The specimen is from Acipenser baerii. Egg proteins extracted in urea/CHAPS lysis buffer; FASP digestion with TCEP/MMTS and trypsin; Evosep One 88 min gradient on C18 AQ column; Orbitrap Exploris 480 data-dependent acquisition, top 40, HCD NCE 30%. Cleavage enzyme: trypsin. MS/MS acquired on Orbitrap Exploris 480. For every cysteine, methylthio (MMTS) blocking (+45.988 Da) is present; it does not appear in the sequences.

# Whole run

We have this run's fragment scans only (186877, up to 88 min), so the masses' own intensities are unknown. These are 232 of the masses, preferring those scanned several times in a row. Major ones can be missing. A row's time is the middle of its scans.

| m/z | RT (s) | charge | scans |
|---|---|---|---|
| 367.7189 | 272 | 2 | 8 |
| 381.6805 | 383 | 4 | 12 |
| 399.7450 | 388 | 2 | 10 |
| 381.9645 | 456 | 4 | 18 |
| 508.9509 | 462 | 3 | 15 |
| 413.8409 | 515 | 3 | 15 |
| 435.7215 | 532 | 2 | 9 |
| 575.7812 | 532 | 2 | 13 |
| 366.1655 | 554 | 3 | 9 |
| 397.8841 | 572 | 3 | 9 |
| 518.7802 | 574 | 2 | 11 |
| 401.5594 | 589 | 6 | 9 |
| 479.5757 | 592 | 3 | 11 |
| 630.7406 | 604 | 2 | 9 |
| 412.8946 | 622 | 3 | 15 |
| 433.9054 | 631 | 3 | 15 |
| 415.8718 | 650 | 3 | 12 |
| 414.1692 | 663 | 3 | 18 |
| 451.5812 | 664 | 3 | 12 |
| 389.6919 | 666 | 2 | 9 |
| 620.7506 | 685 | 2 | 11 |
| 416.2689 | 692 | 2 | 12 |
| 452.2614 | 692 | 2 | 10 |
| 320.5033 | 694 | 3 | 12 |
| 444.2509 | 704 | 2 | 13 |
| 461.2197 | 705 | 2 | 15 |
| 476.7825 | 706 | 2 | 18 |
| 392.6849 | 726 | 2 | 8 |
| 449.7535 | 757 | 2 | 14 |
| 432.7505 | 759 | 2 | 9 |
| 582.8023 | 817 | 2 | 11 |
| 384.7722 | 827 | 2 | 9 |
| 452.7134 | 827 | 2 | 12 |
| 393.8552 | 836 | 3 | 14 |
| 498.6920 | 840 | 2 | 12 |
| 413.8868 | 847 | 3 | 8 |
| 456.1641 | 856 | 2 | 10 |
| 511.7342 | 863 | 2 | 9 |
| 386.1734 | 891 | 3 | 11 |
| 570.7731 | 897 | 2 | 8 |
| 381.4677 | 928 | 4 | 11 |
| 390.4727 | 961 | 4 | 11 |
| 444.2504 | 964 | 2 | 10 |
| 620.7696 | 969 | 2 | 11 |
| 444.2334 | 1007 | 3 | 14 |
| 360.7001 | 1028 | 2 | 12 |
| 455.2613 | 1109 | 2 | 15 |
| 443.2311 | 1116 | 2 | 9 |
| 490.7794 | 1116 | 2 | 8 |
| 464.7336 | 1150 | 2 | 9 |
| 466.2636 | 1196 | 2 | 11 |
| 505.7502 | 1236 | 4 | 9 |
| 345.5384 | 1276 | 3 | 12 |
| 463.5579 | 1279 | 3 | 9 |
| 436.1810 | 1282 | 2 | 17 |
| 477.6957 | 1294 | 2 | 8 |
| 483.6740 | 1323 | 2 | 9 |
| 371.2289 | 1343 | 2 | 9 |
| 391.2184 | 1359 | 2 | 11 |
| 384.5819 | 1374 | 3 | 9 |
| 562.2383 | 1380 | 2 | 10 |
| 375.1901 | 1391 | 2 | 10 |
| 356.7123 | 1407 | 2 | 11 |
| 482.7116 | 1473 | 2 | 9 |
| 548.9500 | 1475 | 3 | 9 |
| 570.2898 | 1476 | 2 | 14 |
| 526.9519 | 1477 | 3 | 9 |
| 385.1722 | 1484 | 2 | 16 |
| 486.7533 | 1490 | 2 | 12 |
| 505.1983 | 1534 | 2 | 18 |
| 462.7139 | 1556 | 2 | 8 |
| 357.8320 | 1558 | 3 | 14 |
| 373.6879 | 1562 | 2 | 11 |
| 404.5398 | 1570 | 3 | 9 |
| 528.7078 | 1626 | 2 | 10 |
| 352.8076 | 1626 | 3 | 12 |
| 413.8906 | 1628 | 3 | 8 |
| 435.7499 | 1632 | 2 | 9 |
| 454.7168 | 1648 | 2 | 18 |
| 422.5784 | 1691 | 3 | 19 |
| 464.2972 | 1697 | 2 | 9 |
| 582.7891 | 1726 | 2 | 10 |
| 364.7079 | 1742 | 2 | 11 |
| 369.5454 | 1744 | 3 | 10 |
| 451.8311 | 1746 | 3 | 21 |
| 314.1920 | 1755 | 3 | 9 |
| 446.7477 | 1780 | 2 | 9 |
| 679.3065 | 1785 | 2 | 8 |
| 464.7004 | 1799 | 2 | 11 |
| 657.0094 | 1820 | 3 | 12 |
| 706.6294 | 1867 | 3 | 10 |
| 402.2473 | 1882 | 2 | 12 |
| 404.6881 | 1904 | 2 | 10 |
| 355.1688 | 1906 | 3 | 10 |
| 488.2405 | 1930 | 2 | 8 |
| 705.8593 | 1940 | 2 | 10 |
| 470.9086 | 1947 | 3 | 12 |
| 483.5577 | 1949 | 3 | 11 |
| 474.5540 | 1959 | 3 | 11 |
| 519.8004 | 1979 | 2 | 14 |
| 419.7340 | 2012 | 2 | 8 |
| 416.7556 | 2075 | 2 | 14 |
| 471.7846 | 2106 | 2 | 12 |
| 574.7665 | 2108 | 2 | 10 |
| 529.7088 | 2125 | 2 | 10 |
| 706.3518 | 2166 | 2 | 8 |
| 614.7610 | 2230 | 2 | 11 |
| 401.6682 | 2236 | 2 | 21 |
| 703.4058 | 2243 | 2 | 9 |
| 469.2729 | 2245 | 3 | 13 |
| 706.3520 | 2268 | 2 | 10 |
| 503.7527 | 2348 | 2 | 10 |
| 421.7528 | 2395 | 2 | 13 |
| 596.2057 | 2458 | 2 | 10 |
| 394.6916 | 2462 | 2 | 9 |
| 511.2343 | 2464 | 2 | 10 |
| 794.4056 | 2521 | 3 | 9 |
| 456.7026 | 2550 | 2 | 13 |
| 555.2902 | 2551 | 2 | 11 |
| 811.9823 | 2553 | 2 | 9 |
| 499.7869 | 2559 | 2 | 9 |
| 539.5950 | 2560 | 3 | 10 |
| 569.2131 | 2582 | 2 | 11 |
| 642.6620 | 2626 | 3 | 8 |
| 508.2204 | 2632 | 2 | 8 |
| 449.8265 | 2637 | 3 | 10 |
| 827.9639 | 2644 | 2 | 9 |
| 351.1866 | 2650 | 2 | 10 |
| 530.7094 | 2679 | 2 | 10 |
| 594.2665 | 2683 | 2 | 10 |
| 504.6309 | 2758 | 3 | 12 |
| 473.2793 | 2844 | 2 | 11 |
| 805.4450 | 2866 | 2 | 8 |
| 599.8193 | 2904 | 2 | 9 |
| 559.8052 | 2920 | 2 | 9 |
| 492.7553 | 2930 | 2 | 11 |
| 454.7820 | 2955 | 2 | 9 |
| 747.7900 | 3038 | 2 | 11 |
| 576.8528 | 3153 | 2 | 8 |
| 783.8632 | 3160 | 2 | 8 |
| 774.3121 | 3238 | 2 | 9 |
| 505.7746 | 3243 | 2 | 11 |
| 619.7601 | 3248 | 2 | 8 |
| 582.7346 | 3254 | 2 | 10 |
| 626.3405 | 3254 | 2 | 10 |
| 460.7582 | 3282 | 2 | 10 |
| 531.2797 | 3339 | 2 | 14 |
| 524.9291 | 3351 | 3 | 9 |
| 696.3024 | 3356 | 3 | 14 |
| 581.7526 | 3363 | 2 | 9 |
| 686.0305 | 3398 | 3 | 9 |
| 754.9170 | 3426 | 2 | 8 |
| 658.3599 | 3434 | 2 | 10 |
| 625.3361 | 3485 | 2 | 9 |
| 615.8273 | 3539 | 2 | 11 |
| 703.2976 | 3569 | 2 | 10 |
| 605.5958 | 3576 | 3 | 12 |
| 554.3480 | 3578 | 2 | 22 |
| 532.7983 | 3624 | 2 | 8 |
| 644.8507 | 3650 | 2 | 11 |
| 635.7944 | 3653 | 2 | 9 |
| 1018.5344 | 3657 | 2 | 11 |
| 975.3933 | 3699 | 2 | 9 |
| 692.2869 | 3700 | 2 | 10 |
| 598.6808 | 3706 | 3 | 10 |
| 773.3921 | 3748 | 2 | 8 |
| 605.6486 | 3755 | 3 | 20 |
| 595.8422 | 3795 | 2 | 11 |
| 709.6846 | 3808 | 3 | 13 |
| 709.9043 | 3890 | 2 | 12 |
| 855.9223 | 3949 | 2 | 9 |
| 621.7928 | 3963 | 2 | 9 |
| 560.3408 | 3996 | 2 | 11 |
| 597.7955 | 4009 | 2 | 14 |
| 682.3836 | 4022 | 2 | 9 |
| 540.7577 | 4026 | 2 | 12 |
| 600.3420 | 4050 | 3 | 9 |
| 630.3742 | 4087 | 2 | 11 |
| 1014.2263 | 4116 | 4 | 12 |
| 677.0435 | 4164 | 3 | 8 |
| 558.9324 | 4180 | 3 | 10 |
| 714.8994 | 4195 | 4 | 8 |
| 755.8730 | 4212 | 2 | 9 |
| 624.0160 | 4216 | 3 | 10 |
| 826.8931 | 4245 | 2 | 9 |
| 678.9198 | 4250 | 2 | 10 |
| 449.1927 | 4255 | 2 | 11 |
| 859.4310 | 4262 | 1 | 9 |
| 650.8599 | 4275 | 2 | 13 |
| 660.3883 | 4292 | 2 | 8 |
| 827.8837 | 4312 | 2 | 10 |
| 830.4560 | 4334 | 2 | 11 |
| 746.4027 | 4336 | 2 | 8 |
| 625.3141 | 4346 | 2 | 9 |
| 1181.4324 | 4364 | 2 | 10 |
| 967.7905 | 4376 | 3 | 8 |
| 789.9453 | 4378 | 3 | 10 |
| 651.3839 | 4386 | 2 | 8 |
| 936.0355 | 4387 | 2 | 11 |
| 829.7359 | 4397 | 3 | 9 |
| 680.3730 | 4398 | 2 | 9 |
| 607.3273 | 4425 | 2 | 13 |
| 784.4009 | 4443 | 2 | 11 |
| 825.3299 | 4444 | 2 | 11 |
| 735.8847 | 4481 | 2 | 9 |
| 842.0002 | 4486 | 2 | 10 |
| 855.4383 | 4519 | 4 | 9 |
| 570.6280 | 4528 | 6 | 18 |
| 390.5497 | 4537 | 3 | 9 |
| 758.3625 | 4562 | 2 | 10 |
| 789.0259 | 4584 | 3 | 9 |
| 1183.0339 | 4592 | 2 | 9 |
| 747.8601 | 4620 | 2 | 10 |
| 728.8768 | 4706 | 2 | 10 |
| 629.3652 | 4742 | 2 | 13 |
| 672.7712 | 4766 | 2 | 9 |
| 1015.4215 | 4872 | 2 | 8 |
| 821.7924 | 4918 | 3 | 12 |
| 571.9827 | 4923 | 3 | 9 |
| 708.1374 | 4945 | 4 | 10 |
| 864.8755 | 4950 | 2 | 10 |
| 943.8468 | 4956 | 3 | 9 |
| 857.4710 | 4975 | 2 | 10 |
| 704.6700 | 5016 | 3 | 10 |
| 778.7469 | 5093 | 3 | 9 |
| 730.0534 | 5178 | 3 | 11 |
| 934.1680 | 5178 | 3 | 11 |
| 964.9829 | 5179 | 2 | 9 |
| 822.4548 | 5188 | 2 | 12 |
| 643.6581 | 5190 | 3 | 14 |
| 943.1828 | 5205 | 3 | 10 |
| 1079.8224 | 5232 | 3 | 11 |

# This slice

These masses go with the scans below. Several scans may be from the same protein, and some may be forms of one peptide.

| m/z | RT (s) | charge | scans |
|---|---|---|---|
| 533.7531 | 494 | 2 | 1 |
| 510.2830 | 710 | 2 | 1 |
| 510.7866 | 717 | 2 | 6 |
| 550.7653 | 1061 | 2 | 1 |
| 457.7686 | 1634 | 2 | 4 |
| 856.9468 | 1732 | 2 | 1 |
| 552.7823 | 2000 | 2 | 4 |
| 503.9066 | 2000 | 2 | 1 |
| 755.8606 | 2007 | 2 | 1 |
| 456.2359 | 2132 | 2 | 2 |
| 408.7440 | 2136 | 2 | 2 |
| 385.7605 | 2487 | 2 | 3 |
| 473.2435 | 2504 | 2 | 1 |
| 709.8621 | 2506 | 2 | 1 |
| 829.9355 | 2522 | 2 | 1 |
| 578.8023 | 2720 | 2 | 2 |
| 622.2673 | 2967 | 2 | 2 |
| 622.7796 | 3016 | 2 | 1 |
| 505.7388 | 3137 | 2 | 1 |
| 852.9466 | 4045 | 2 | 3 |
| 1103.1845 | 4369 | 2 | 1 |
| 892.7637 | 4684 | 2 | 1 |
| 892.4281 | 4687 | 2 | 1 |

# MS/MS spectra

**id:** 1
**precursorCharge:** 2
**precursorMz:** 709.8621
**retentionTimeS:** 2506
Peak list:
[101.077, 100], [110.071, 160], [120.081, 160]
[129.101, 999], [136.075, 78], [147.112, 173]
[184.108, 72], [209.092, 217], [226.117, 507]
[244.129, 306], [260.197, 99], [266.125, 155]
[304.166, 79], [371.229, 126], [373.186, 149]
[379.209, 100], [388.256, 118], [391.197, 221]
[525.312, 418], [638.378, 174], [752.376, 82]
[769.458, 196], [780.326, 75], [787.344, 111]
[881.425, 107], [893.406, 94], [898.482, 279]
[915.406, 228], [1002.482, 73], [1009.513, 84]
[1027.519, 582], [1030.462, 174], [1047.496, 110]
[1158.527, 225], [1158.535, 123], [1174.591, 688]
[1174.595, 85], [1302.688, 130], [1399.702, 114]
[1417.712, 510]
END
Suggested sequence: DKFEEMIHQIK with an M+1 precursor [0.99]
From: T-complex protein 1 subunit epsilon (EOD39_14371, A0A444UG24, Acipenser ruthenus)
Peak identities: Imm-H at 110.071, Imm-F at 120.081, y1-H2O at 129.101, y1 at 147.112, b2-H2O at 226.117, b2 at 244.129, y2 at 260.197, int HQ at 266.125, y3-NH3 at 371.229, b3-H2O at 373.186, int IHQ at 379.209, y3 at 388.256, b3 at 391.197, y4 at 525.312, b6 at 780.326, b7 at 893.406, y7 at 898.482, y8-H2O at 1009.513, y8 at 1027.519, b8 at 1030.462, b9 at 1158.527, y9 at 1174.591, y10 at 1302.688, precursor at 1417.712

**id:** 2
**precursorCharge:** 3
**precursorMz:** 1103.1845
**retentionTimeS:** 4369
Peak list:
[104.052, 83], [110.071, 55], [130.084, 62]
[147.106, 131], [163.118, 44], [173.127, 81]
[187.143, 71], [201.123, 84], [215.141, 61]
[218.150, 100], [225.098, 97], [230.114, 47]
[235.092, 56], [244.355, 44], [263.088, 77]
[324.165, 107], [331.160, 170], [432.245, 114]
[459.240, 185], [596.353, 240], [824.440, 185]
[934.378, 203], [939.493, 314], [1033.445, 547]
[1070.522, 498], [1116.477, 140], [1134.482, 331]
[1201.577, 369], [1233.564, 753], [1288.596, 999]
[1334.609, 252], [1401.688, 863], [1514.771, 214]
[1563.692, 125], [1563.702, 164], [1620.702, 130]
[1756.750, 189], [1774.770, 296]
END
Suggested sequence: MMVDRDGEVTVTNDGATILSMMDVEHQIAK with an M+1 precursor [0.98]
From: T-complex protein 1 subunit epsilon (EOD39_14371, A0A444UG24, Acipenser ruthenus)
Peak identities: Imm-M at 104.052, Imm-H at 110.071, int TI-CO at 187.143, y2-NH3 at 201.123, int TI at 215.141, y2 at 218.150, int GAT at 230.114, a2 at 235.092, b2 at 263.088, y5 at 596.353, b8 at 934.378, y8 at 939.493, b9 at 1033.445, y9 at 1070.522, b10-H2O at 1116.477, b10 at 1134.482, y10 at 1201.577, b11 at 1233.564, y11 at 1288.596, b12 at 1334.609, y12 at 1401.688, y13 at 1514.771, b14 at 1563.692, b15 at 1620.702, b17-H2O at 1774.770

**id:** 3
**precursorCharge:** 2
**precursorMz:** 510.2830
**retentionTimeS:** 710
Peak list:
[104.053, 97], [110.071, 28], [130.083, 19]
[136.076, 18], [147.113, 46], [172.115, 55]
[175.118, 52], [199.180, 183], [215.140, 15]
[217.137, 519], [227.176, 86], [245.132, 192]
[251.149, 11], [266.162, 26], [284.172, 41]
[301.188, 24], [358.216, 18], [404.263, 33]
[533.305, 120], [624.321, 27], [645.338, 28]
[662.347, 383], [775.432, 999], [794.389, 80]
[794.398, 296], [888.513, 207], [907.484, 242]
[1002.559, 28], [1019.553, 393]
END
Suggested sequence: MIIEETKR [0.99]
From: T-complex protein 1 subunit epsilon (EOD39_14371, A0A444UG24, Acipenser ruthenus)
Peak identities: Imm-M at 104.053, y1 at 175.118, int II-CO at 199.180, a2 at 217.137, int II at 227.176, b2 at 245.132, b3 at 358.216, y3 at 404.263, y4 at 533.305, y5 at 662.347, y6 at 775.432, y7 at 888.513, precursor at 1019.553

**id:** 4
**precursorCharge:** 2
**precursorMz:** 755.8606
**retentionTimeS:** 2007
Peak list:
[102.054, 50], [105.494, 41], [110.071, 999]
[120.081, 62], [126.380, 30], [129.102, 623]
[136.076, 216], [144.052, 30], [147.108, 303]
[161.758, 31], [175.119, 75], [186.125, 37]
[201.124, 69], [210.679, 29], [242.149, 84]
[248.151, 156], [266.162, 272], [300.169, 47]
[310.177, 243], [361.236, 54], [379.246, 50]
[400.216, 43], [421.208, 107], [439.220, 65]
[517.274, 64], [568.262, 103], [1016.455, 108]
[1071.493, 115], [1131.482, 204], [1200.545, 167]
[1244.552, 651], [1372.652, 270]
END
Suggested sequence: HKLDVTCVEEYK with an M+1 precursor [0.99]
From: T-complex protein 1 subunit epsilon (EOD39_14371, A0A444UG24, Acipenser ruthenus)
Peak identities: Imm-H at 110.071, y1-H2O at 129.102, Imm-Y at 136.076, int VT at 201.124, b2-H2O at 248.151, b2 at 266.162, y2 at 310.177, b3-H2O at 361.236, b3 at 379.246, y3-H2O at 421.208, y3 at 439.220, y4 at 568.262, y8 at 1016.455, b9 at 1071.493, y9 at 1131.482, b10 at 1200.545, y10 at 1244.552, y11 at 1372.652

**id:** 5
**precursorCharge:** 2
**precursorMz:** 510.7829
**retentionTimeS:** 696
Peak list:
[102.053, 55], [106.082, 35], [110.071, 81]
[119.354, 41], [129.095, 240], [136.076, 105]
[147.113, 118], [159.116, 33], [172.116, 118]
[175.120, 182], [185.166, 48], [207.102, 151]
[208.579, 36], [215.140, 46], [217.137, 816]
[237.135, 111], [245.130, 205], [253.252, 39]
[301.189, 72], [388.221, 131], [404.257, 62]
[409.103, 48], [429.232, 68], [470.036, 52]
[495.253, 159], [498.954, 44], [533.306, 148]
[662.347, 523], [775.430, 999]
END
Suggested sequence: MIIEETKR with an M+1 precursor [0.99]
From: T-complex protein 1 subunit epsilon (EOD39_14371, A0A444UG24, Acipenser ruthenus)
Peak identities: y1 at 175.120, a2 at 217.137, b2 at 245.130, y6++ at 388.221, y3 at 404.257, y4 at 533.306, y5 at 662.347, y6 at 775.430

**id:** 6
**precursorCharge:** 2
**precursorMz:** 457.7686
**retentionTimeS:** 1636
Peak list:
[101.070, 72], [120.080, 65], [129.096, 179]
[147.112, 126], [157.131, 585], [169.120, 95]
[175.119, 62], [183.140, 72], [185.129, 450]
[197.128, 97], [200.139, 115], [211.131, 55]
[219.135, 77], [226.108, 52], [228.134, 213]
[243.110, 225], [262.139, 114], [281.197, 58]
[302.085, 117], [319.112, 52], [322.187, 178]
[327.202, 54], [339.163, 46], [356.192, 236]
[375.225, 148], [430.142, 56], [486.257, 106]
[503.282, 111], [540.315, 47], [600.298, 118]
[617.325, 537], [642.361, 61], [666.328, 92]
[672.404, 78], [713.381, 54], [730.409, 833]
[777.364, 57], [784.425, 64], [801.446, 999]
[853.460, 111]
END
Suggested sequence: IAINQLDK [0.99]
From: T-complex protein 1 subunit epsilon (EOD39_14371, A0A444UG24, Acipenser ruthenus)
Peak identities: Imm-Q at 101.070, y1 at 147.112, a2 at 157.131, b2 at 185.129, int IN-CO at 200.139, int IN at 228.134, int NQ at 243.110, y2 at 262.139, int INQ at 356.192, y3 at 375.225, y4-NH3 at 486.257, y4 at 503.282, b5 at 540.315, y5-NH3 at 600.298, y5 at 617.325, y6-NH3 at 713.381, y6 at 730.409, y7-NH3 at 784.425, y7 at 801.446

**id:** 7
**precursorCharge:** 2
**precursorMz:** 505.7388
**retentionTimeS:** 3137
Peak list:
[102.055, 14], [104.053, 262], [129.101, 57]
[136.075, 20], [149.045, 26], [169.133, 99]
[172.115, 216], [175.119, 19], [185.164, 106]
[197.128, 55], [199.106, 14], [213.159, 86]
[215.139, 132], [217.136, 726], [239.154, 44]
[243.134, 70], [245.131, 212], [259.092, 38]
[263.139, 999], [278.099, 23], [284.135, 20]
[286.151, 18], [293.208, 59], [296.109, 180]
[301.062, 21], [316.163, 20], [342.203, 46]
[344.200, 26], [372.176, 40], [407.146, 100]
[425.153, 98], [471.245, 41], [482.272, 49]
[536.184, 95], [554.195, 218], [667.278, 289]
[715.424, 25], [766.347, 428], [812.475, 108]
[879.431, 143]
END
Suggested sequence: MLVIEECK [0.99]
From: T-complex protein 1 subunit epsilon (EOD39_14371, A0A444UG24, Acipenser ruthenus)
Peak identities: Imm-E at 102.055, Imm-M at 104.053, y1-H2O at 129.101, int LV-CO at 185.164, int LV at 213.159, int IE-CO at 215.139, a2 at 217.136, int IE at 243.134, b2 at 245.131, int EE at 259.092, y2-H2O at 278.099, y2 at 296.109, int VIE at 342.203, b3 at 344.200, int IEE at 372.176, y3-H2O at 407.146, y3 at 425.153, int VIEE at 471.245, y4-H2O at 536.184, y4 at 554.195, y5 at 667.278, y6 at 766.347, y7 at 879.431

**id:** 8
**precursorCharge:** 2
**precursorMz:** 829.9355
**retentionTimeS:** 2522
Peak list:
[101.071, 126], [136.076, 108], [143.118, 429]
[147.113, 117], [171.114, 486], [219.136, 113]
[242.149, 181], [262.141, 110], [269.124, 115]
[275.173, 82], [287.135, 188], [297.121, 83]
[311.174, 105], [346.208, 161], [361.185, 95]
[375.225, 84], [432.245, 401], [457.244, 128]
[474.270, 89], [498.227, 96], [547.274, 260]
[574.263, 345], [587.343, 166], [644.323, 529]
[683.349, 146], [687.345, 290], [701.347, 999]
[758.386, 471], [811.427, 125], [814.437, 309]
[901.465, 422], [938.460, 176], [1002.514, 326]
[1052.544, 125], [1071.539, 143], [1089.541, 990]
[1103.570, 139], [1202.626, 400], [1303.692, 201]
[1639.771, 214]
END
Suggested sequence: AVANTLSTSLGPN[+0.9840]GLDK [0.99]
From: T-complex protein 1 subunit epsilon (EOD39_14371, A0A444UG24, Acipenser ruthenus)
Peak identities: a2 at 143.118, y1 at 147.113, b2 at 171.114, b3 at 242.149, y2 at 262.141, int ANT-H2O at 269.124, int ANT at 287.135, y3 at 375.225, y4 at 432.245, b5 at 457.244, y5 at 547.274, y6 at 644.323, y7-H2O at 683.349, y7 at 701.347, y8 at 814.437, y9 at 901.465, y10 at 1002.514, y11-H2O at 1071.539, y11 at 1089.541, y12 at 1202.626, y13 at 1303.692

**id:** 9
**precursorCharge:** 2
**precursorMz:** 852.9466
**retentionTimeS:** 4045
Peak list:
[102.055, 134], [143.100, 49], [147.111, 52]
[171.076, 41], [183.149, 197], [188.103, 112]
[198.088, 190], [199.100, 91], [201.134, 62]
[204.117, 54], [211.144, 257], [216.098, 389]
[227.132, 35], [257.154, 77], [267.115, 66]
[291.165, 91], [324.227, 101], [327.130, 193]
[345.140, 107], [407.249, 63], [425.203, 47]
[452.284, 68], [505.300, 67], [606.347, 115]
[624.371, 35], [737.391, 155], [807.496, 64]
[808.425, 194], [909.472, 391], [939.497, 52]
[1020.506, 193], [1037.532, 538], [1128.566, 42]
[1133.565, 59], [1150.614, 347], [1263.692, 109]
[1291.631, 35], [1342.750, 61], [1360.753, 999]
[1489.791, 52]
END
Suggested sequence: NTEPLIQTAMTTLGSK [0.99]
From: T-complex protein 1 subunit epsilon (EOD39_14371, A0A444UG24, Acipenser ruthenus)
Peak identities: Imm-E at 102.055, y1 at 147.111, int PL-CO at 183.149, a2 at 188.103, b2-H2O at 198.088, int PL at 211.144, b2 at 216.098, y3 at 291.165, int PLI at 324.227, b3-H2O at 327.130, b3 at 345.140, int PLIQ at 452.284, y5 at 505.300, y6 at 606.347, int PLIQTA at 624.371, y7 at 737.391, y8 at 808.425, y9 at 909.472, y10-NH3 at 1020.506, y10 at 1037.532, y11 at 1150.614, y12 at 1263.692, y13-H2O at 1342.750, y13 at 1360.753, y14 at 1489.791

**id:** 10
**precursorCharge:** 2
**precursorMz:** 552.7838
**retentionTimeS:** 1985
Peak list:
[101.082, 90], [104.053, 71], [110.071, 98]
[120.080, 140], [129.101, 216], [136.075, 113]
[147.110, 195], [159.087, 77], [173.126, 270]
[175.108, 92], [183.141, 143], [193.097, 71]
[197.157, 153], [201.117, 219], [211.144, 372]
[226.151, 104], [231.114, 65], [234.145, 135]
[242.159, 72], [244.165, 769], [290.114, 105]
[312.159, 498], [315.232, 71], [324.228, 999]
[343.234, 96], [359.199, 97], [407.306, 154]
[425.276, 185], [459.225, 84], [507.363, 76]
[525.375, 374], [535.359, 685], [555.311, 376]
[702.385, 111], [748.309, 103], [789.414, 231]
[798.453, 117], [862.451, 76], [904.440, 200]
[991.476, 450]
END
Suggested sequence: ISDSFPVDPK [0.99]
From: T-complex protein 1 subunit epsilon (EOD39_14371, A0A444UG24, Acipenser ruthenus)
Peak identities: Imm-F at 120.080, y1-H2O at 129.101, y1 at 147.110, a2 at 173.126, y2 at 244.165, y3 at 359.199, int FPVD at 459.225, y5 at 555.311, y6 at 702.385, y7 at 789.414, y8 at 904.440, y9 at 991.476

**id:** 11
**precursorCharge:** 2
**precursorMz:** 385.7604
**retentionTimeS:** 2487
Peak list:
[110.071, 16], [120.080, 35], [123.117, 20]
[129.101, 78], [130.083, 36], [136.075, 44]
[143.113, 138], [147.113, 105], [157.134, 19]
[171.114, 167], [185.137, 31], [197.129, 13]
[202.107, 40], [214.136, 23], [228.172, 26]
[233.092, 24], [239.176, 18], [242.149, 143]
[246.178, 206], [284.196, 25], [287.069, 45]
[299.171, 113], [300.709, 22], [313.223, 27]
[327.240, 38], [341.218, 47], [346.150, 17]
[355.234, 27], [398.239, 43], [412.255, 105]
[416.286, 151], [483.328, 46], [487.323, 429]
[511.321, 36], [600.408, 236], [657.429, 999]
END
Suggested sequence: LGIAGIVK [0.99]
From: T-complex protein 1 subunit epsilon (EOD39_14371, A0A444UG24, Acipenser ruthenus)
Peak identities: y1-H2O at 129.101, y1 at 147.113, b2 at 171.114, y2-H2O at 228.172, int GIA at 242.149, y2 at 246.178, b3 at 284.196, int GIAG at 299.171, y6++ at 300.709, a4 at 327.240, int AGIV at 341.218, b4 at 355.234, b5 at 412.255, y4 at 416.286, y5 at 487.323, y6 at 600.408, y7 at 657.429

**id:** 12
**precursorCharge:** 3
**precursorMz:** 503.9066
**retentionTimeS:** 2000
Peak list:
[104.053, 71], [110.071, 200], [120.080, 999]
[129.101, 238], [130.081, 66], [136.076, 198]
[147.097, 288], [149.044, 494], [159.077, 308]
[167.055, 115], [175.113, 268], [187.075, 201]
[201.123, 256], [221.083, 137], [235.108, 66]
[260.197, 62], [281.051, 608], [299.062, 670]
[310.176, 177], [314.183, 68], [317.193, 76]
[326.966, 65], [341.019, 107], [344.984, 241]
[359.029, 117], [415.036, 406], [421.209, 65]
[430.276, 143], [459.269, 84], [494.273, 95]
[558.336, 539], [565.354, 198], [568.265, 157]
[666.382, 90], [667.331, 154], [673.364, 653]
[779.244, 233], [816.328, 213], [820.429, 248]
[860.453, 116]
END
Suggested sequence: HKLDVTCVEEYK [0.90]
From: T-complex protein 1 subunit epsilon (EOD39_14371, A0A444UG24, Acipenser ruthenus)
Peak identities: Imm-H at 110.071, y1-H2O at 129.101, Imm-Y at 136.076, y2 at 310.176, y3-H2O at 421.209, b4 at 494.273, y4 at 568.265, y5 at 667.331, y6 at 816.328
Another precursor seems to contribute: DAFDGAIAAR [z=2] - y3 at 317.193, y4 at 430.276, y6 at 558.336, y7 at 673.364, y8 at 820.429

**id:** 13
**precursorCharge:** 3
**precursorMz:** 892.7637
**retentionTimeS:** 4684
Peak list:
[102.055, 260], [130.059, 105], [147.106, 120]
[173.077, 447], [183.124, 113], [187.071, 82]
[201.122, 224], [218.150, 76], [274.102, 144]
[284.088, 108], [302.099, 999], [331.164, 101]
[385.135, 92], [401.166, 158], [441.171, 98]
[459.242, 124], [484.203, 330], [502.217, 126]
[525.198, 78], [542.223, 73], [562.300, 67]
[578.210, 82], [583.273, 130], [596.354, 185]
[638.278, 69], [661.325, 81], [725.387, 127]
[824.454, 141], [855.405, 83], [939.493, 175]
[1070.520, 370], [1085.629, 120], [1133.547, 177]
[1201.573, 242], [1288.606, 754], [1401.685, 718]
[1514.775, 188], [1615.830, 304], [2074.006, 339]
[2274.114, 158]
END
Suggested sequence: DGEVTVTNDGATILSMMDVEHQIAK with an M+2 precursor [0.99]
From: T-complex protein 1 subunit epsilon (EOD39_14371, A0A444UG24, Acipenser ruthenus)
Peak identities: Imm-E at 102.055, int GE at 187.071, y2-NH3 at 201.122, y2 at 218.150, a3 at 274.102, b3-H2O at 284.088, b3 at 302.099, b4 at 401.166, b5-H2O at 484.203, b5 at 502.217, b6-H2O at 583.273, y5 at 596.354, y6 at 725.387, y7 at 824.454, y8 at 939.493, y9 at 1070.520, y10 at 1201.573, y11 at 1288.606, y12 at 1401.685, y13 at 1514.775, y14 at 1615.830, y19 at 2074.006, y21 at 2274.114

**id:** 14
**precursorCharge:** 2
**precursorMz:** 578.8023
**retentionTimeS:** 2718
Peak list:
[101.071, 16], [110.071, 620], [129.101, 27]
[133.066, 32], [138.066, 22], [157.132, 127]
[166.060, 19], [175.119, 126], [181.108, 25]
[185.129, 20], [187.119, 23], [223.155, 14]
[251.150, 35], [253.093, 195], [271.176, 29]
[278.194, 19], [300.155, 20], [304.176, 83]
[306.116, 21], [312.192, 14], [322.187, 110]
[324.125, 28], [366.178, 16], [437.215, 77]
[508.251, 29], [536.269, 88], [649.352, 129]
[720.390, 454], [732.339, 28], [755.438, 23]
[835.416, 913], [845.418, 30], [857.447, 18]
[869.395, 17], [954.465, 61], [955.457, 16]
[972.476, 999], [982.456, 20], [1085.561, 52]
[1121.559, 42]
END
Suggested sequence: ALHDALCVIR [0.99]
From: T-complex protein 1 subunit epsilon (EOD39_14371, A0A444UG24, Acipenser ruthenus)
Peak identities: Imm-H at 110.071, a2 at 157.132, y1 at 175.119, b2 at 185.129, int LH-CO at 223.155, int LH at 251.150, int HD at 253.093, y2-NH3 at 271.176, int DAL at 300.155, b3-H2O at 304.176, b3 at 322.187, int LHD at 366.178, b4 at 437.215, b5 at 508.251, y4 at 536.269, y5 at 649.352, y6 at 720.390, y7 at 835.416, b8 at 869.395, y8-H2O at 954.465, y8-NH3 at 955.457, y8 at 972.476, y9 at 1085.561

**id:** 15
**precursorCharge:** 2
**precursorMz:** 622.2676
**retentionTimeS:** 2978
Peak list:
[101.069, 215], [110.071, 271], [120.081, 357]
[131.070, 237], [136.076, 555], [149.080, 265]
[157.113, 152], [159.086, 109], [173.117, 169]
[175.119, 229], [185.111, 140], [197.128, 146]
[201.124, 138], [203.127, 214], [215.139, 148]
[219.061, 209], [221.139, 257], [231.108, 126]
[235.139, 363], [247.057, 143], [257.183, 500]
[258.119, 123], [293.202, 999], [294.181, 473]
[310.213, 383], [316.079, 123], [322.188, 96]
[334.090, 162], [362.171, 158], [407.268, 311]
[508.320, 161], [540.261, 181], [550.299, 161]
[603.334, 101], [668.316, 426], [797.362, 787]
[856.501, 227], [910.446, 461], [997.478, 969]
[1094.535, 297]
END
Suggested sequence: CPSLEQYAMR [0.99]
From: T-complex protein 1 subunit epsilon (EOD39_14371, A0A444UG24, Acipenser ruthenus)
Peak identities: Imm-Y at 136.076, y1 at 175.119, a2 at 219.061, b2 at 247.057, b3-H2O at 316.079, b3 at 334.090, y4 at 540.261, y5 at 668.316, y6 at 797.362, y7 at 910.446, y8 at 997.478, y9 at 1094.535

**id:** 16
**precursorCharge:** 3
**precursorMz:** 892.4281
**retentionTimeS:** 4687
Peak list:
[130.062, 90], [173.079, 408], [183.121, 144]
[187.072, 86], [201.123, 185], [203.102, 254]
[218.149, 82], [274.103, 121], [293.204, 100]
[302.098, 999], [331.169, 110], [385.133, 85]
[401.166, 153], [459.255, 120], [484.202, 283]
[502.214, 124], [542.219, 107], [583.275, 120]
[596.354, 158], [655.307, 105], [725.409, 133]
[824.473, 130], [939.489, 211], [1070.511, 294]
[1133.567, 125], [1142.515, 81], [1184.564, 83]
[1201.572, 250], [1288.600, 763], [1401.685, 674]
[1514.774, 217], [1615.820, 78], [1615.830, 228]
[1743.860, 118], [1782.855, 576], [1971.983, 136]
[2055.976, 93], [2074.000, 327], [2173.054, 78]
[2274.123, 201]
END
Suggested sequence: DGEVTVTNDGATILSMMDVEHQIAK with an M+1 precursor [0.99]
From: T-complex protein 1 subunit epsilon (EOD39_14371, A0A444UG24, Acipenser ruthenus)
Peak identities: int GE at 187.072, y2-NH3 at 201.123, y2 at 218.149, a3 at 274.103, b3 at 302.098, b4 at 401.166, b5-H2O at 484.202, b5 at 502.214, b6-H2O at 583.275, y5 at 596.354, y7 at 824.473, y8 at 939.489, y10 at 1201.572, y11 at 1288.600, y12 at 1401.685, y13 at 1514.774, y14 at 1615.820, y16 at 1743.860, y19-H2O at 2055.976, y19 at 2074.000, y20 at 2173.054, y21 at 2274.123

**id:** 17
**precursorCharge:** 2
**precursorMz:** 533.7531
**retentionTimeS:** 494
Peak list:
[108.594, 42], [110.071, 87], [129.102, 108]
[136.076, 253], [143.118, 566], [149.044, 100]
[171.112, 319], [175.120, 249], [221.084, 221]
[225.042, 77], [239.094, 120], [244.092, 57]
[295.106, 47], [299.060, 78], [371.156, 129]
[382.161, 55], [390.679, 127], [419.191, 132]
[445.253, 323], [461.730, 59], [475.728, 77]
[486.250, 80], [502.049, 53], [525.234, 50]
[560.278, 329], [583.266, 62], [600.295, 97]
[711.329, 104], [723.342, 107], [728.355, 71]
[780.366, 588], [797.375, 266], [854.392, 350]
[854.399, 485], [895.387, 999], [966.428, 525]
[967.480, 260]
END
Suggested sequence: VADGYDQAAR with an M+1 precursor [0.99]
From: T-complex protein 1 subunit epsilon (EOD39_14371, A0A444UG24, Acipenser ruthenus)
Peak identities: Imm-Y at 136.076, a2 at 143.118, b2 at 171.112, y1 at 175.120, int DQ at 244.092, y7++ at 390.679, y4 at 445.253, y5 at 560.278, y6 at 723.342, y7 at 780.366, y8 at 895.387, y9 at 966.428

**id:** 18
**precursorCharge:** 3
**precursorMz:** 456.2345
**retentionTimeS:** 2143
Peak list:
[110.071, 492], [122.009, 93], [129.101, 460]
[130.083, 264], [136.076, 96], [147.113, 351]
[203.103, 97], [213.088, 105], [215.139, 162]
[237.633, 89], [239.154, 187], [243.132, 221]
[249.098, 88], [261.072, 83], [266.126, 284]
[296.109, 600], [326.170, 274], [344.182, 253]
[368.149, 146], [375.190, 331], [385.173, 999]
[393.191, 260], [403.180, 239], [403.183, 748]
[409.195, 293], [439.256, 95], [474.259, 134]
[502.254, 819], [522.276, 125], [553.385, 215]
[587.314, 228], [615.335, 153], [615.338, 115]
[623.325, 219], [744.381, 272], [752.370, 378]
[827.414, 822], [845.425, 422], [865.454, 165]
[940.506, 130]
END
Suggested sequence: HQHVIETLICK [0.90]
From: T-complex protein 1 subunit epsilon (EOD39_14371, A0A444UG24, Acipenser ruthenus)
Peak identities: Imm-H at 110.071, y1-H2O at 129.101, y1 at 147.113, int TL at 215.139, int IE at 243.132, b2-NH3 at 249.098, b2 at 266.126, y2 at 296.109, int IET-H2O at 326.170, int IET at 344.182, a3 at 375.190, b3-H2O at 385.173, b3 at 403.183, y3 at 409.195, a4 at 474.259, b4 at 502.254, y4 at 522.276, b5 at 615.335, y5 at 623.325, b6 at 744.381, y6 at 752.370, b7-H2O at 827.414, b7 at 845.425, y7 at 865.454, b8-H2O at 940.506

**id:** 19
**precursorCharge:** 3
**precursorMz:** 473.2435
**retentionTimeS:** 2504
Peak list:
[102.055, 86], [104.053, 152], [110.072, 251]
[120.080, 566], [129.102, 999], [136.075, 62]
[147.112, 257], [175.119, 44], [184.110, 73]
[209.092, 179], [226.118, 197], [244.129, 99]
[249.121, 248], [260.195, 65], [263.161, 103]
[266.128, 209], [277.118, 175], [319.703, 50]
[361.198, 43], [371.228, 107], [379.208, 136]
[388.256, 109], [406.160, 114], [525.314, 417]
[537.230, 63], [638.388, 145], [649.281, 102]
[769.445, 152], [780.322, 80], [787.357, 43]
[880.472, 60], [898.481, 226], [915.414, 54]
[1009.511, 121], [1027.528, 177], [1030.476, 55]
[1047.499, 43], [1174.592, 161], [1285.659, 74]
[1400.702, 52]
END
Suggested sequence: DKFEEMIHQIK [0.99]
From: T-complex protein 1 subunit epsilon (EOD39_14371, A0A444UG24, Acipenser ruthenus)
Peak identities: Imm-E at 102.055, Imm-M at 104.053, Imm-H at 110.072, Imm-F at 120.080, y1-H2O at 129.102, y1 at 147.112, b2-H2O at 226.118, b2 at 244.129, int FE-CO at 249.121, y2 at 260.195, y4++ at 263.161, int FE at 277.118, y5++ at 319.703, y3-NH3 at 371.228, int IHQ at 379.208, y3 at 388.256, int FEE at 406.160, y4 at 525.314, y5 at 638.388, b5 at 649.281, y6 at 769.445, b6 at 780.322, y7-H2O at 880.472, y7 at 898.481, y8-H2O at 1009.511, y8 at 1027.528, b8 at 1030.476, y9 at 1174.592, y10-NH3 at 1285.659

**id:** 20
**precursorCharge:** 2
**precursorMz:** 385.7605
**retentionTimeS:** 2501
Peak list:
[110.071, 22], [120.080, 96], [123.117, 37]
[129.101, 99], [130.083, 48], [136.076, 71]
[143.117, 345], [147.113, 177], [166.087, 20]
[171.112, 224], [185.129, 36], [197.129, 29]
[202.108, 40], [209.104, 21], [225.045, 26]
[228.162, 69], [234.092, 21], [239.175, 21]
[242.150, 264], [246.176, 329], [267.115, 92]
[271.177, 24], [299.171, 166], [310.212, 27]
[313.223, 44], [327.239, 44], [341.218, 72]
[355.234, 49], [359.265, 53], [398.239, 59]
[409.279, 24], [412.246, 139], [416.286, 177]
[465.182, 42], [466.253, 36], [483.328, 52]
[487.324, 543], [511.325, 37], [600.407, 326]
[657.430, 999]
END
Same precursor as scan 11 and at about the same time. Shared peaks include that scan's b2, b4, y1, y4, y5, y6 and y7.
Suggested sequence: LGIAGIVK [0.99]
From: T-complex protein 1 subunit epsilon (EOD39_14371, A0A444UG24, Acipenser ruthenus)
Peak identities: y1-H2O at 129.101, a2 at 143.117, y1 at 147.113, b2 at 171.112, int IA at 185.129, int GIA at 242.150, int GIAG at 299.171, a4 at 327.239, int AGIV at 341.218, b4 at 355.234, y3 at 359.265, y4 at 416.286, y5 at 487.324, y6 at 600.407, y7 at 657.430

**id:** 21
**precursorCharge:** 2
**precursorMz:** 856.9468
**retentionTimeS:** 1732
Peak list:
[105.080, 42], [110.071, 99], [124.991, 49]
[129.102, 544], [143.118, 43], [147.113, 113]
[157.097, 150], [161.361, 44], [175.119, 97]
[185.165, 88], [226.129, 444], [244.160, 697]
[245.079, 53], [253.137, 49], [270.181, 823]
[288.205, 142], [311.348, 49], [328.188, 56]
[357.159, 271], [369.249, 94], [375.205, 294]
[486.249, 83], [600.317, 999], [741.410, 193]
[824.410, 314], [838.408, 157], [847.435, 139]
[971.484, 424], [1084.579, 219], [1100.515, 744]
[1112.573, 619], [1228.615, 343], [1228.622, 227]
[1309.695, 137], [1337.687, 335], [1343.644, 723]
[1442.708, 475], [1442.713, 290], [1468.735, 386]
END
Suggested sequence: GVIVDKEFSHPQMPK with an M+1 precursor [0.99]
From: T-complex protein 1 subunit epsilon (EOD39_14371, A0A444UG24, Acipenser ruthenus)
Peak identities: Imm-H at 110.071, a2 at 129.102, y1 at 147.113, b2 at 157.097, b3 at 270.181, int IVD at 328.188, int PQM at 357.159, b4 at 369.249, y3 at 375.205, y5 at 600.317, b7 at 741.410, y7 at 824.410, precursor-H2O++ at 847.435, y8 at 971.484, a10 at 1084.579, y9 at 1100.515, b10 at 1112.573, y10 at 1228.615, a12 at 1309.695, b12 at 1337.687, y11 at 1343.644, y12 at 1442.708, b13 at 1468.735

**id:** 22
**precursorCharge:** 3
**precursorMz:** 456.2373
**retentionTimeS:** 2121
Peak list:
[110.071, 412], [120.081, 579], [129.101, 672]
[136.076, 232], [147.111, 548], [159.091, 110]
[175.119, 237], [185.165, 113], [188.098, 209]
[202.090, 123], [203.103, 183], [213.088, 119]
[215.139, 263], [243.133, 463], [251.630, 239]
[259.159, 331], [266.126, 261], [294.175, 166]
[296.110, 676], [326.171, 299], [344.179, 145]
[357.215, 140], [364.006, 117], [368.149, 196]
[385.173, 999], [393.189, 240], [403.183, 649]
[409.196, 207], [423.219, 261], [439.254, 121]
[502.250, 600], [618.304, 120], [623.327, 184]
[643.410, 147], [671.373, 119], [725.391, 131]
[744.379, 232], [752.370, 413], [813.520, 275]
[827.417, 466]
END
Same precursor as scan 18 and at about the same time. Shared peaks include scan 18's b3, b4, b6, y1, y2, y3, y5 and y6.
Suggested sequence: HQHVIETLICK [0.99]
From: T-complex protein 1 subunit epsilon (EOD39_14371, A0A444UG24, Acipenser ruthenus)
Peak identities: Imm-H at 110.071, y1-H2O at 129.101, y1 at 147.111, int TL at 215.139, int IE at 243.133, b4++ at 251.630, b2 at 266.126, y2 at 296.110, b3-H2O at 385.173, b3 at 403.183, y3 at 409.196, b7++ at 423.219, b4 at 502.250, y5 at 623.327, b6 at 744.379, y6 at 752.370, b7-H2O at 827.417

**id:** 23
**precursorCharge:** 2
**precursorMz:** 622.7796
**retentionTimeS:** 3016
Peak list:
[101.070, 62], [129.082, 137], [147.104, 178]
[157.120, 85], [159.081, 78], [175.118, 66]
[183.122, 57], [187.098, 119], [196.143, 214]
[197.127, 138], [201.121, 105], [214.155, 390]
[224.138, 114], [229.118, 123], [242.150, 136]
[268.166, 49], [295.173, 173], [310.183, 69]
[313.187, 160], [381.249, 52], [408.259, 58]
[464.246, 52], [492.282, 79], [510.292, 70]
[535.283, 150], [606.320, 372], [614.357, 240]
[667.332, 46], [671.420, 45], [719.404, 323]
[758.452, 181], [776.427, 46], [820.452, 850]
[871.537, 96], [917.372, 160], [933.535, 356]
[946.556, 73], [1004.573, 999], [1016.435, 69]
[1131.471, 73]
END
Suggested sequence: LDVTCVEEYK [0.75]
From: T-complex protein 1 subunit epsilon (EOD39_14371, A0A444UG24, Acipenser ruthenus), if the peptide is right
Peak identities: a2 at 201.121, b2 at 229.118, y5 at 667.332, y7 at 917.372, y8 at 1016.435, y9 at 1131.471
Another precursor seems to contribute: QIAITLAATSTR [z=2] - y1 at 175.118, b2 at 242.150, b3 at 313.187, y4 at 464.246, y5 at 535.283, y6 at 606.320, y7 at 719.404, y8 at 820.452, y9 at 933.535, y10 at 1004.573

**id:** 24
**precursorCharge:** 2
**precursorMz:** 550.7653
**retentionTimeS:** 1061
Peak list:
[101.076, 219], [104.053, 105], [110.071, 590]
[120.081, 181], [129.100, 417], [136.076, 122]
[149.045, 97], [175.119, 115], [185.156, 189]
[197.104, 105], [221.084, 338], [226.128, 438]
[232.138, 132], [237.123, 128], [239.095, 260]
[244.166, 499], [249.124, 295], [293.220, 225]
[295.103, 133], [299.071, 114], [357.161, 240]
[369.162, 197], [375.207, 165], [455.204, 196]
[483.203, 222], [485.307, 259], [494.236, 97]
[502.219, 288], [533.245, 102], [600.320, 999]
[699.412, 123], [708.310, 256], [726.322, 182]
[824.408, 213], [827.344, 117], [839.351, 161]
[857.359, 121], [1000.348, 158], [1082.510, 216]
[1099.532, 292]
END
Suggested sequence: EFSHPQMPK [0.99]
From: T-complex protein 1 subunit epsilon (EOD39_14371, A0A444UG24, Acipenser ruthenus)
Peak identities: Imm-M at 104.053, Imm-H at 110.071, Imm-F at 120.081, y2 at 244.166, a2 at 249.124, int PQM at 357.161, y3 at 375.207, b4-H2O at 483.203, y5 at 600.320, b6-H2O at 708.310, b6 at 726.322, y7 at 824.408, b7-H2O at 839.351, b7 at 857.359

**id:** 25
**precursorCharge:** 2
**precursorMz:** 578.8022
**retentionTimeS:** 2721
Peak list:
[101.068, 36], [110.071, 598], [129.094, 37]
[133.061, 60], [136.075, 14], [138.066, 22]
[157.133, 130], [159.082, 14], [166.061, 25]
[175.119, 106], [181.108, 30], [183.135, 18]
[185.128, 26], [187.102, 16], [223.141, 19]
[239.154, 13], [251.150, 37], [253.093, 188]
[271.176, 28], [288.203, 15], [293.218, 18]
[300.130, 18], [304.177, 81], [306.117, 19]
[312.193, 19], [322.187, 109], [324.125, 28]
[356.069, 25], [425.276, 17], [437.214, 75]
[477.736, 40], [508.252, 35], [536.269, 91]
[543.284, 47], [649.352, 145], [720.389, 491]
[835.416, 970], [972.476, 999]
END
Same precursor as scan 14 and at about the same time. The peaks in common include scan 14's b4, b5, y1, y4, y5, y6, y7 and y8.
Suggested sequence: ALHDALCVIR [0.99]
From: T-complex protein 1 subunit epsilon (EOD39_14371, A0A444UG24, Acipenser ruthenus)
Peak identities: Imm-H at 110.071, a2 at 157.133, y1 at 175.119, b2 at 185.128, int LH at 251.150, int HD at 253.093, y2-NH3 at 271.176, y2 at 288.203, b3-H2O at 304.177, b3 at 322.187, b4 at 437.214, y8-H2O++ at 477.736, b5 at 508.252, y4 at 536.269, y9++ at 543.284, y5 at 649.352, y6 at 720.389, y7 at 835.416, y8 at 972.476

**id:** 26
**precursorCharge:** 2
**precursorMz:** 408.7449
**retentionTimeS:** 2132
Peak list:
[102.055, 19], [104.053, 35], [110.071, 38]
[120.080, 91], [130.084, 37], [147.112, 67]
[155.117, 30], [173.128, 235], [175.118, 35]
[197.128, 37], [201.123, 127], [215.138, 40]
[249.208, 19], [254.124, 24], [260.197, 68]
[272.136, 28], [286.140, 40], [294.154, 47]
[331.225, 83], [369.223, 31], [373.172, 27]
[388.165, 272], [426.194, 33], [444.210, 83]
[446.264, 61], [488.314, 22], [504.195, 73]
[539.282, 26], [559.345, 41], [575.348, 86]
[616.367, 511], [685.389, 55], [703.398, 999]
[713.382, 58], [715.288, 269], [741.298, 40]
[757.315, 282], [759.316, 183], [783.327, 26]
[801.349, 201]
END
Suggested sequence: LSGLDALK [0.99]
From: T-complex protein 1 subunit epsilon (EOD39_14371, A0A444UG24, Acipenser ruthenus)
Peak identities: y1-NH3 at 130.084, y1 at 147.112, a2 at 173.128, b2 at 201.123, y2 at 260.197, int GLD at 286.140, int SGLD at 373.172, y4 at 446.264, b6-H2O at 539.282, y5 at 559.345, y6 at 616.367, y7-H2O at 685.389, y7 at 703.398

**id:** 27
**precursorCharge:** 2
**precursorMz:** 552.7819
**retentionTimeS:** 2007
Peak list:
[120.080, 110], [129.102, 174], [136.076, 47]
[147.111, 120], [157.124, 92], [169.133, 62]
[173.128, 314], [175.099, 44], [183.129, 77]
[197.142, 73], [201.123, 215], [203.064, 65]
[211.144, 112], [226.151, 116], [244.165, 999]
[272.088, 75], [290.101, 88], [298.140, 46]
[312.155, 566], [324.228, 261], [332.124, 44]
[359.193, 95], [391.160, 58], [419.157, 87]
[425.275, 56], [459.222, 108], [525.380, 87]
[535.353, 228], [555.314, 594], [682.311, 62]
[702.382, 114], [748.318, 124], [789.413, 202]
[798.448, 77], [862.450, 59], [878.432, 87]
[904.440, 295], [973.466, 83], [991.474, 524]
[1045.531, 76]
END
Same precursor as scan 10 and at about the same time. Recurring here: scan 10's y1, y2, y3, y5, y6, y7, y8 and y9.
Suggested sequence: ISDSFPVDPK [0.99]
From: T-complex protein 1 subunit epsilon (EOD39_14371, A0A444UG24, Acipenser ruthenus)
Peak identities: Imm-F at 120.080, y1-H2O at 129.102, y1 at 147.111, a2 at 173.128, b2 at 201.123, int SD at 203.064, y2 at 244.165, b3-H2O at 298.140, int PVD at 312.155, y3 at 359.193, int FPVD at 459.222, y5 at 555.314, y6 at 702.382, y7 at 789.413, y8 at 904.440, y9-H2O at 973.466, y9 at 991.474

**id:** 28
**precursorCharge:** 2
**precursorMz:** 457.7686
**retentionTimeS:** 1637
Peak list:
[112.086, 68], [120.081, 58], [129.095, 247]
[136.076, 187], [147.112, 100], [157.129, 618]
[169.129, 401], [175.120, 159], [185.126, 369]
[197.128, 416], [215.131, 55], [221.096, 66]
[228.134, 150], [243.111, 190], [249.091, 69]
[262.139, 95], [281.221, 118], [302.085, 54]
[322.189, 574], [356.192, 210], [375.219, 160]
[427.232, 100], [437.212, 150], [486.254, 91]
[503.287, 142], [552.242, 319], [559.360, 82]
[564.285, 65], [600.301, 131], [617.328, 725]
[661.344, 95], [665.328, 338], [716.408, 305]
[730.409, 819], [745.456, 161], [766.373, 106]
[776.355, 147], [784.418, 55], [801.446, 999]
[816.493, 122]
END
Same precursor as scan 6 and at about the same time. Shared peaks include scan 6's b2, y1, y2, y3, y4, y5, y6 and y7.
Suggested sequence: IAINQLDK [0.99]
From: T-complex protein 1 subunit epsilon (EOD39_14371, A0A444UG24, Acipenser ruthenus)
Peak identities: y1 at 147.112, b2 at 185.126, y2 at 262.139, int INQ at 356.192, y3 at 375.219, int AINQ at 427.232, y4-NH3 at 486.254, y4 at 503.287, y5-NH3 at 600.301, y5 at 617.328, y6 at 730.409, y7-NH3 at 784.418, y7 at 801.446

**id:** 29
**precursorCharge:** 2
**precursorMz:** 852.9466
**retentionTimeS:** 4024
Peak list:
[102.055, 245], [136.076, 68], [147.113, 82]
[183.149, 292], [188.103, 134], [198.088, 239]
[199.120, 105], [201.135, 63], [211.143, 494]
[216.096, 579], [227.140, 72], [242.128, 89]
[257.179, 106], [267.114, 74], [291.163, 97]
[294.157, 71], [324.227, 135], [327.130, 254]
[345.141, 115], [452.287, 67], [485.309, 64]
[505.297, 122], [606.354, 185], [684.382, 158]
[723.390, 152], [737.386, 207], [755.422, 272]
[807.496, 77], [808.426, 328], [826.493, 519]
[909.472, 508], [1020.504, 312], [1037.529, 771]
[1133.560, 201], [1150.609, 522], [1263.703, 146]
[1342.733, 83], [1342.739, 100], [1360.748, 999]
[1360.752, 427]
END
Same precursor as scan 9 and at about the same time. Recurring here: that scan's y5, y7, y8, y9, y10, y11, y12 and y13.
Suggested sequence: NTEPLIQTAMTTLGSK [0.99]
From: T-complex protein 1 subunit epsilon (EOD39_14371, A0A444UG24, Acipenser ruthenus)
Peak identities: Imm-E at 102.055, y1 at 147.113, int PL-CO at 183.149, a2 at 188.103, b2-H2O at 198.088, int PL at 211.143, b2 at 216.096, y3 at 291.163, int PLI at 324.227, b3-H2O at 327.130, b3 at 345.141, int PLIQ at 452.287, y5 at 505.297, y7 at 737.386, y8 at 808.426, y9 at 909.472, y10-NH3 at 1020.504, y10 at 1037.529, y11 at 1150.609, y12 at 1263.703, y13-H2O at 1342.739, y13 at 1360.752

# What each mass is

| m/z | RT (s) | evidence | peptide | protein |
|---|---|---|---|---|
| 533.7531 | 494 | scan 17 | VADGYDQAAR with an M+1 precursor | T-complex protein 1 subunit epsilon (A0A444UG24) |
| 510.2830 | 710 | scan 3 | MIIEETKR | T-complex protein 1 subunit epsilon (A0A444UG24) |
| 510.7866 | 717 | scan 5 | MIIEETKR with an M+1 precursor | T-complex protein 1 subunit epsilon (A0A444UG24) |
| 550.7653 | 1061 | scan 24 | EFSHPQMPK | T-complex protein 1 subunit epsilon (A0A444UG24) |
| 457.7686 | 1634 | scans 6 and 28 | IAINQLDK | T-complex protein 1 subunit epsilon (A0A444UG24) |
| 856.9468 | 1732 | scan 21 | GVIVDKEFSHPQMPK with an M+1 precursor | T-complex protein 1 subunit epsilon (A0A444UG24) |
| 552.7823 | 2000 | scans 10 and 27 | ISDSFPVDPK | T-complex protein 1 subunit epsilon (A0A444UG24) |
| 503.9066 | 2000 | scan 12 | HKLDVTCVEEYK | T-complex protein 1 subunit epsilon (A0A444UG24) |
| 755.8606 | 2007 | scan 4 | HKLDVTCVEEYK with an M+1 precursor | T-complex protein 1 subunit epsilon (A0A444UG24) |
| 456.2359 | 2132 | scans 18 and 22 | HQHVIETLICK | T-complex protein 1 subunit epsilon (A0A444UG24) |
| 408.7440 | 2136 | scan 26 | LSGLDALK | T-complex protein 1 subunit epsilon (A0A444UG24) |
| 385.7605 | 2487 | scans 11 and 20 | LGIAGIVK | T-complex protein 1 subunit epsilon (A0A444UG24) |
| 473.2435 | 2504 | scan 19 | DKFEEMIHQIK | T-complex protein 1 subunit epsilon (A0A444UG24) |
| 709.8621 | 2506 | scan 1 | DKFEEMIHQIK with an M+1 precursor | T-complex protein 1 subunit epsilon (A0A444UG24) |
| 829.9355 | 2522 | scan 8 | AVANTLSTSLGPN[+0.9840]GLDK | T-complex protein 1 subunit epsilon (A0A444UG24) |
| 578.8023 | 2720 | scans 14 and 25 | ALHDALCVIR | T-complex protein 1 subunit epsilon (A0A444UG24) |
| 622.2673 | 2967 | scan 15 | CPSLEQYAMR | T-complex protein 1 subunit epsilon (A0A444UG24) |
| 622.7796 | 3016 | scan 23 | LDVTCVEEYK (uncertain) | T-complex protein 1 subunit epsilon (A0A444UG24), if the peptide is right |
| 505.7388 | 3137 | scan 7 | MLVIEECK | T-complex protein 1 subunit epsilon (A0A444UG24) |
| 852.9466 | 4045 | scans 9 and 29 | NTEPLIQTAMTTLGSK | T-complex protein 1 subunit epsilon (A0A444UG24) |
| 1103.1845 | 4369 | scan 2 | MMVDRDGEVTVTNDGATILSMMDVEHQIAK with an M+1 precursor | T-complex protein 1 subunit epsilon (A0A444UG24) |
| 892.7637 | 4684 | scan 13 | DGEVTVTNDGATILSMMDVEHQIAK with an M+2 precursor | T-complex protein 1 subunit epsilon (A0A444UG24) |
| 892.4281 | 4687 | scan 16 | DGEVTVTNDGATILSMMDVEHQIAK with an M+1 precursor | T-complex protein 1 subunit epsilon (A0A444UG24) |

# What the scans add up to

- Scans 1, 2, 3, 4, 5, 6, 7, 8, 9, 10, 11, 12, 13, 14, 15, 16, 17, 18, 19, 20, 21, 22, 24, 25, 26, 27, 28 and 29: 18 peptides of T-complex protein 1 subunit epsilon (EOD39_14371, A0A444UG24, Acipenser ruthenus). These scans cover residues 28-35, 43-89, 133-176, 227-241, 264-275, 283-293, 353-360, 371-378, 393-410, 440-449 and 503-513 of its 541 residues. Scan 23 may belong here too.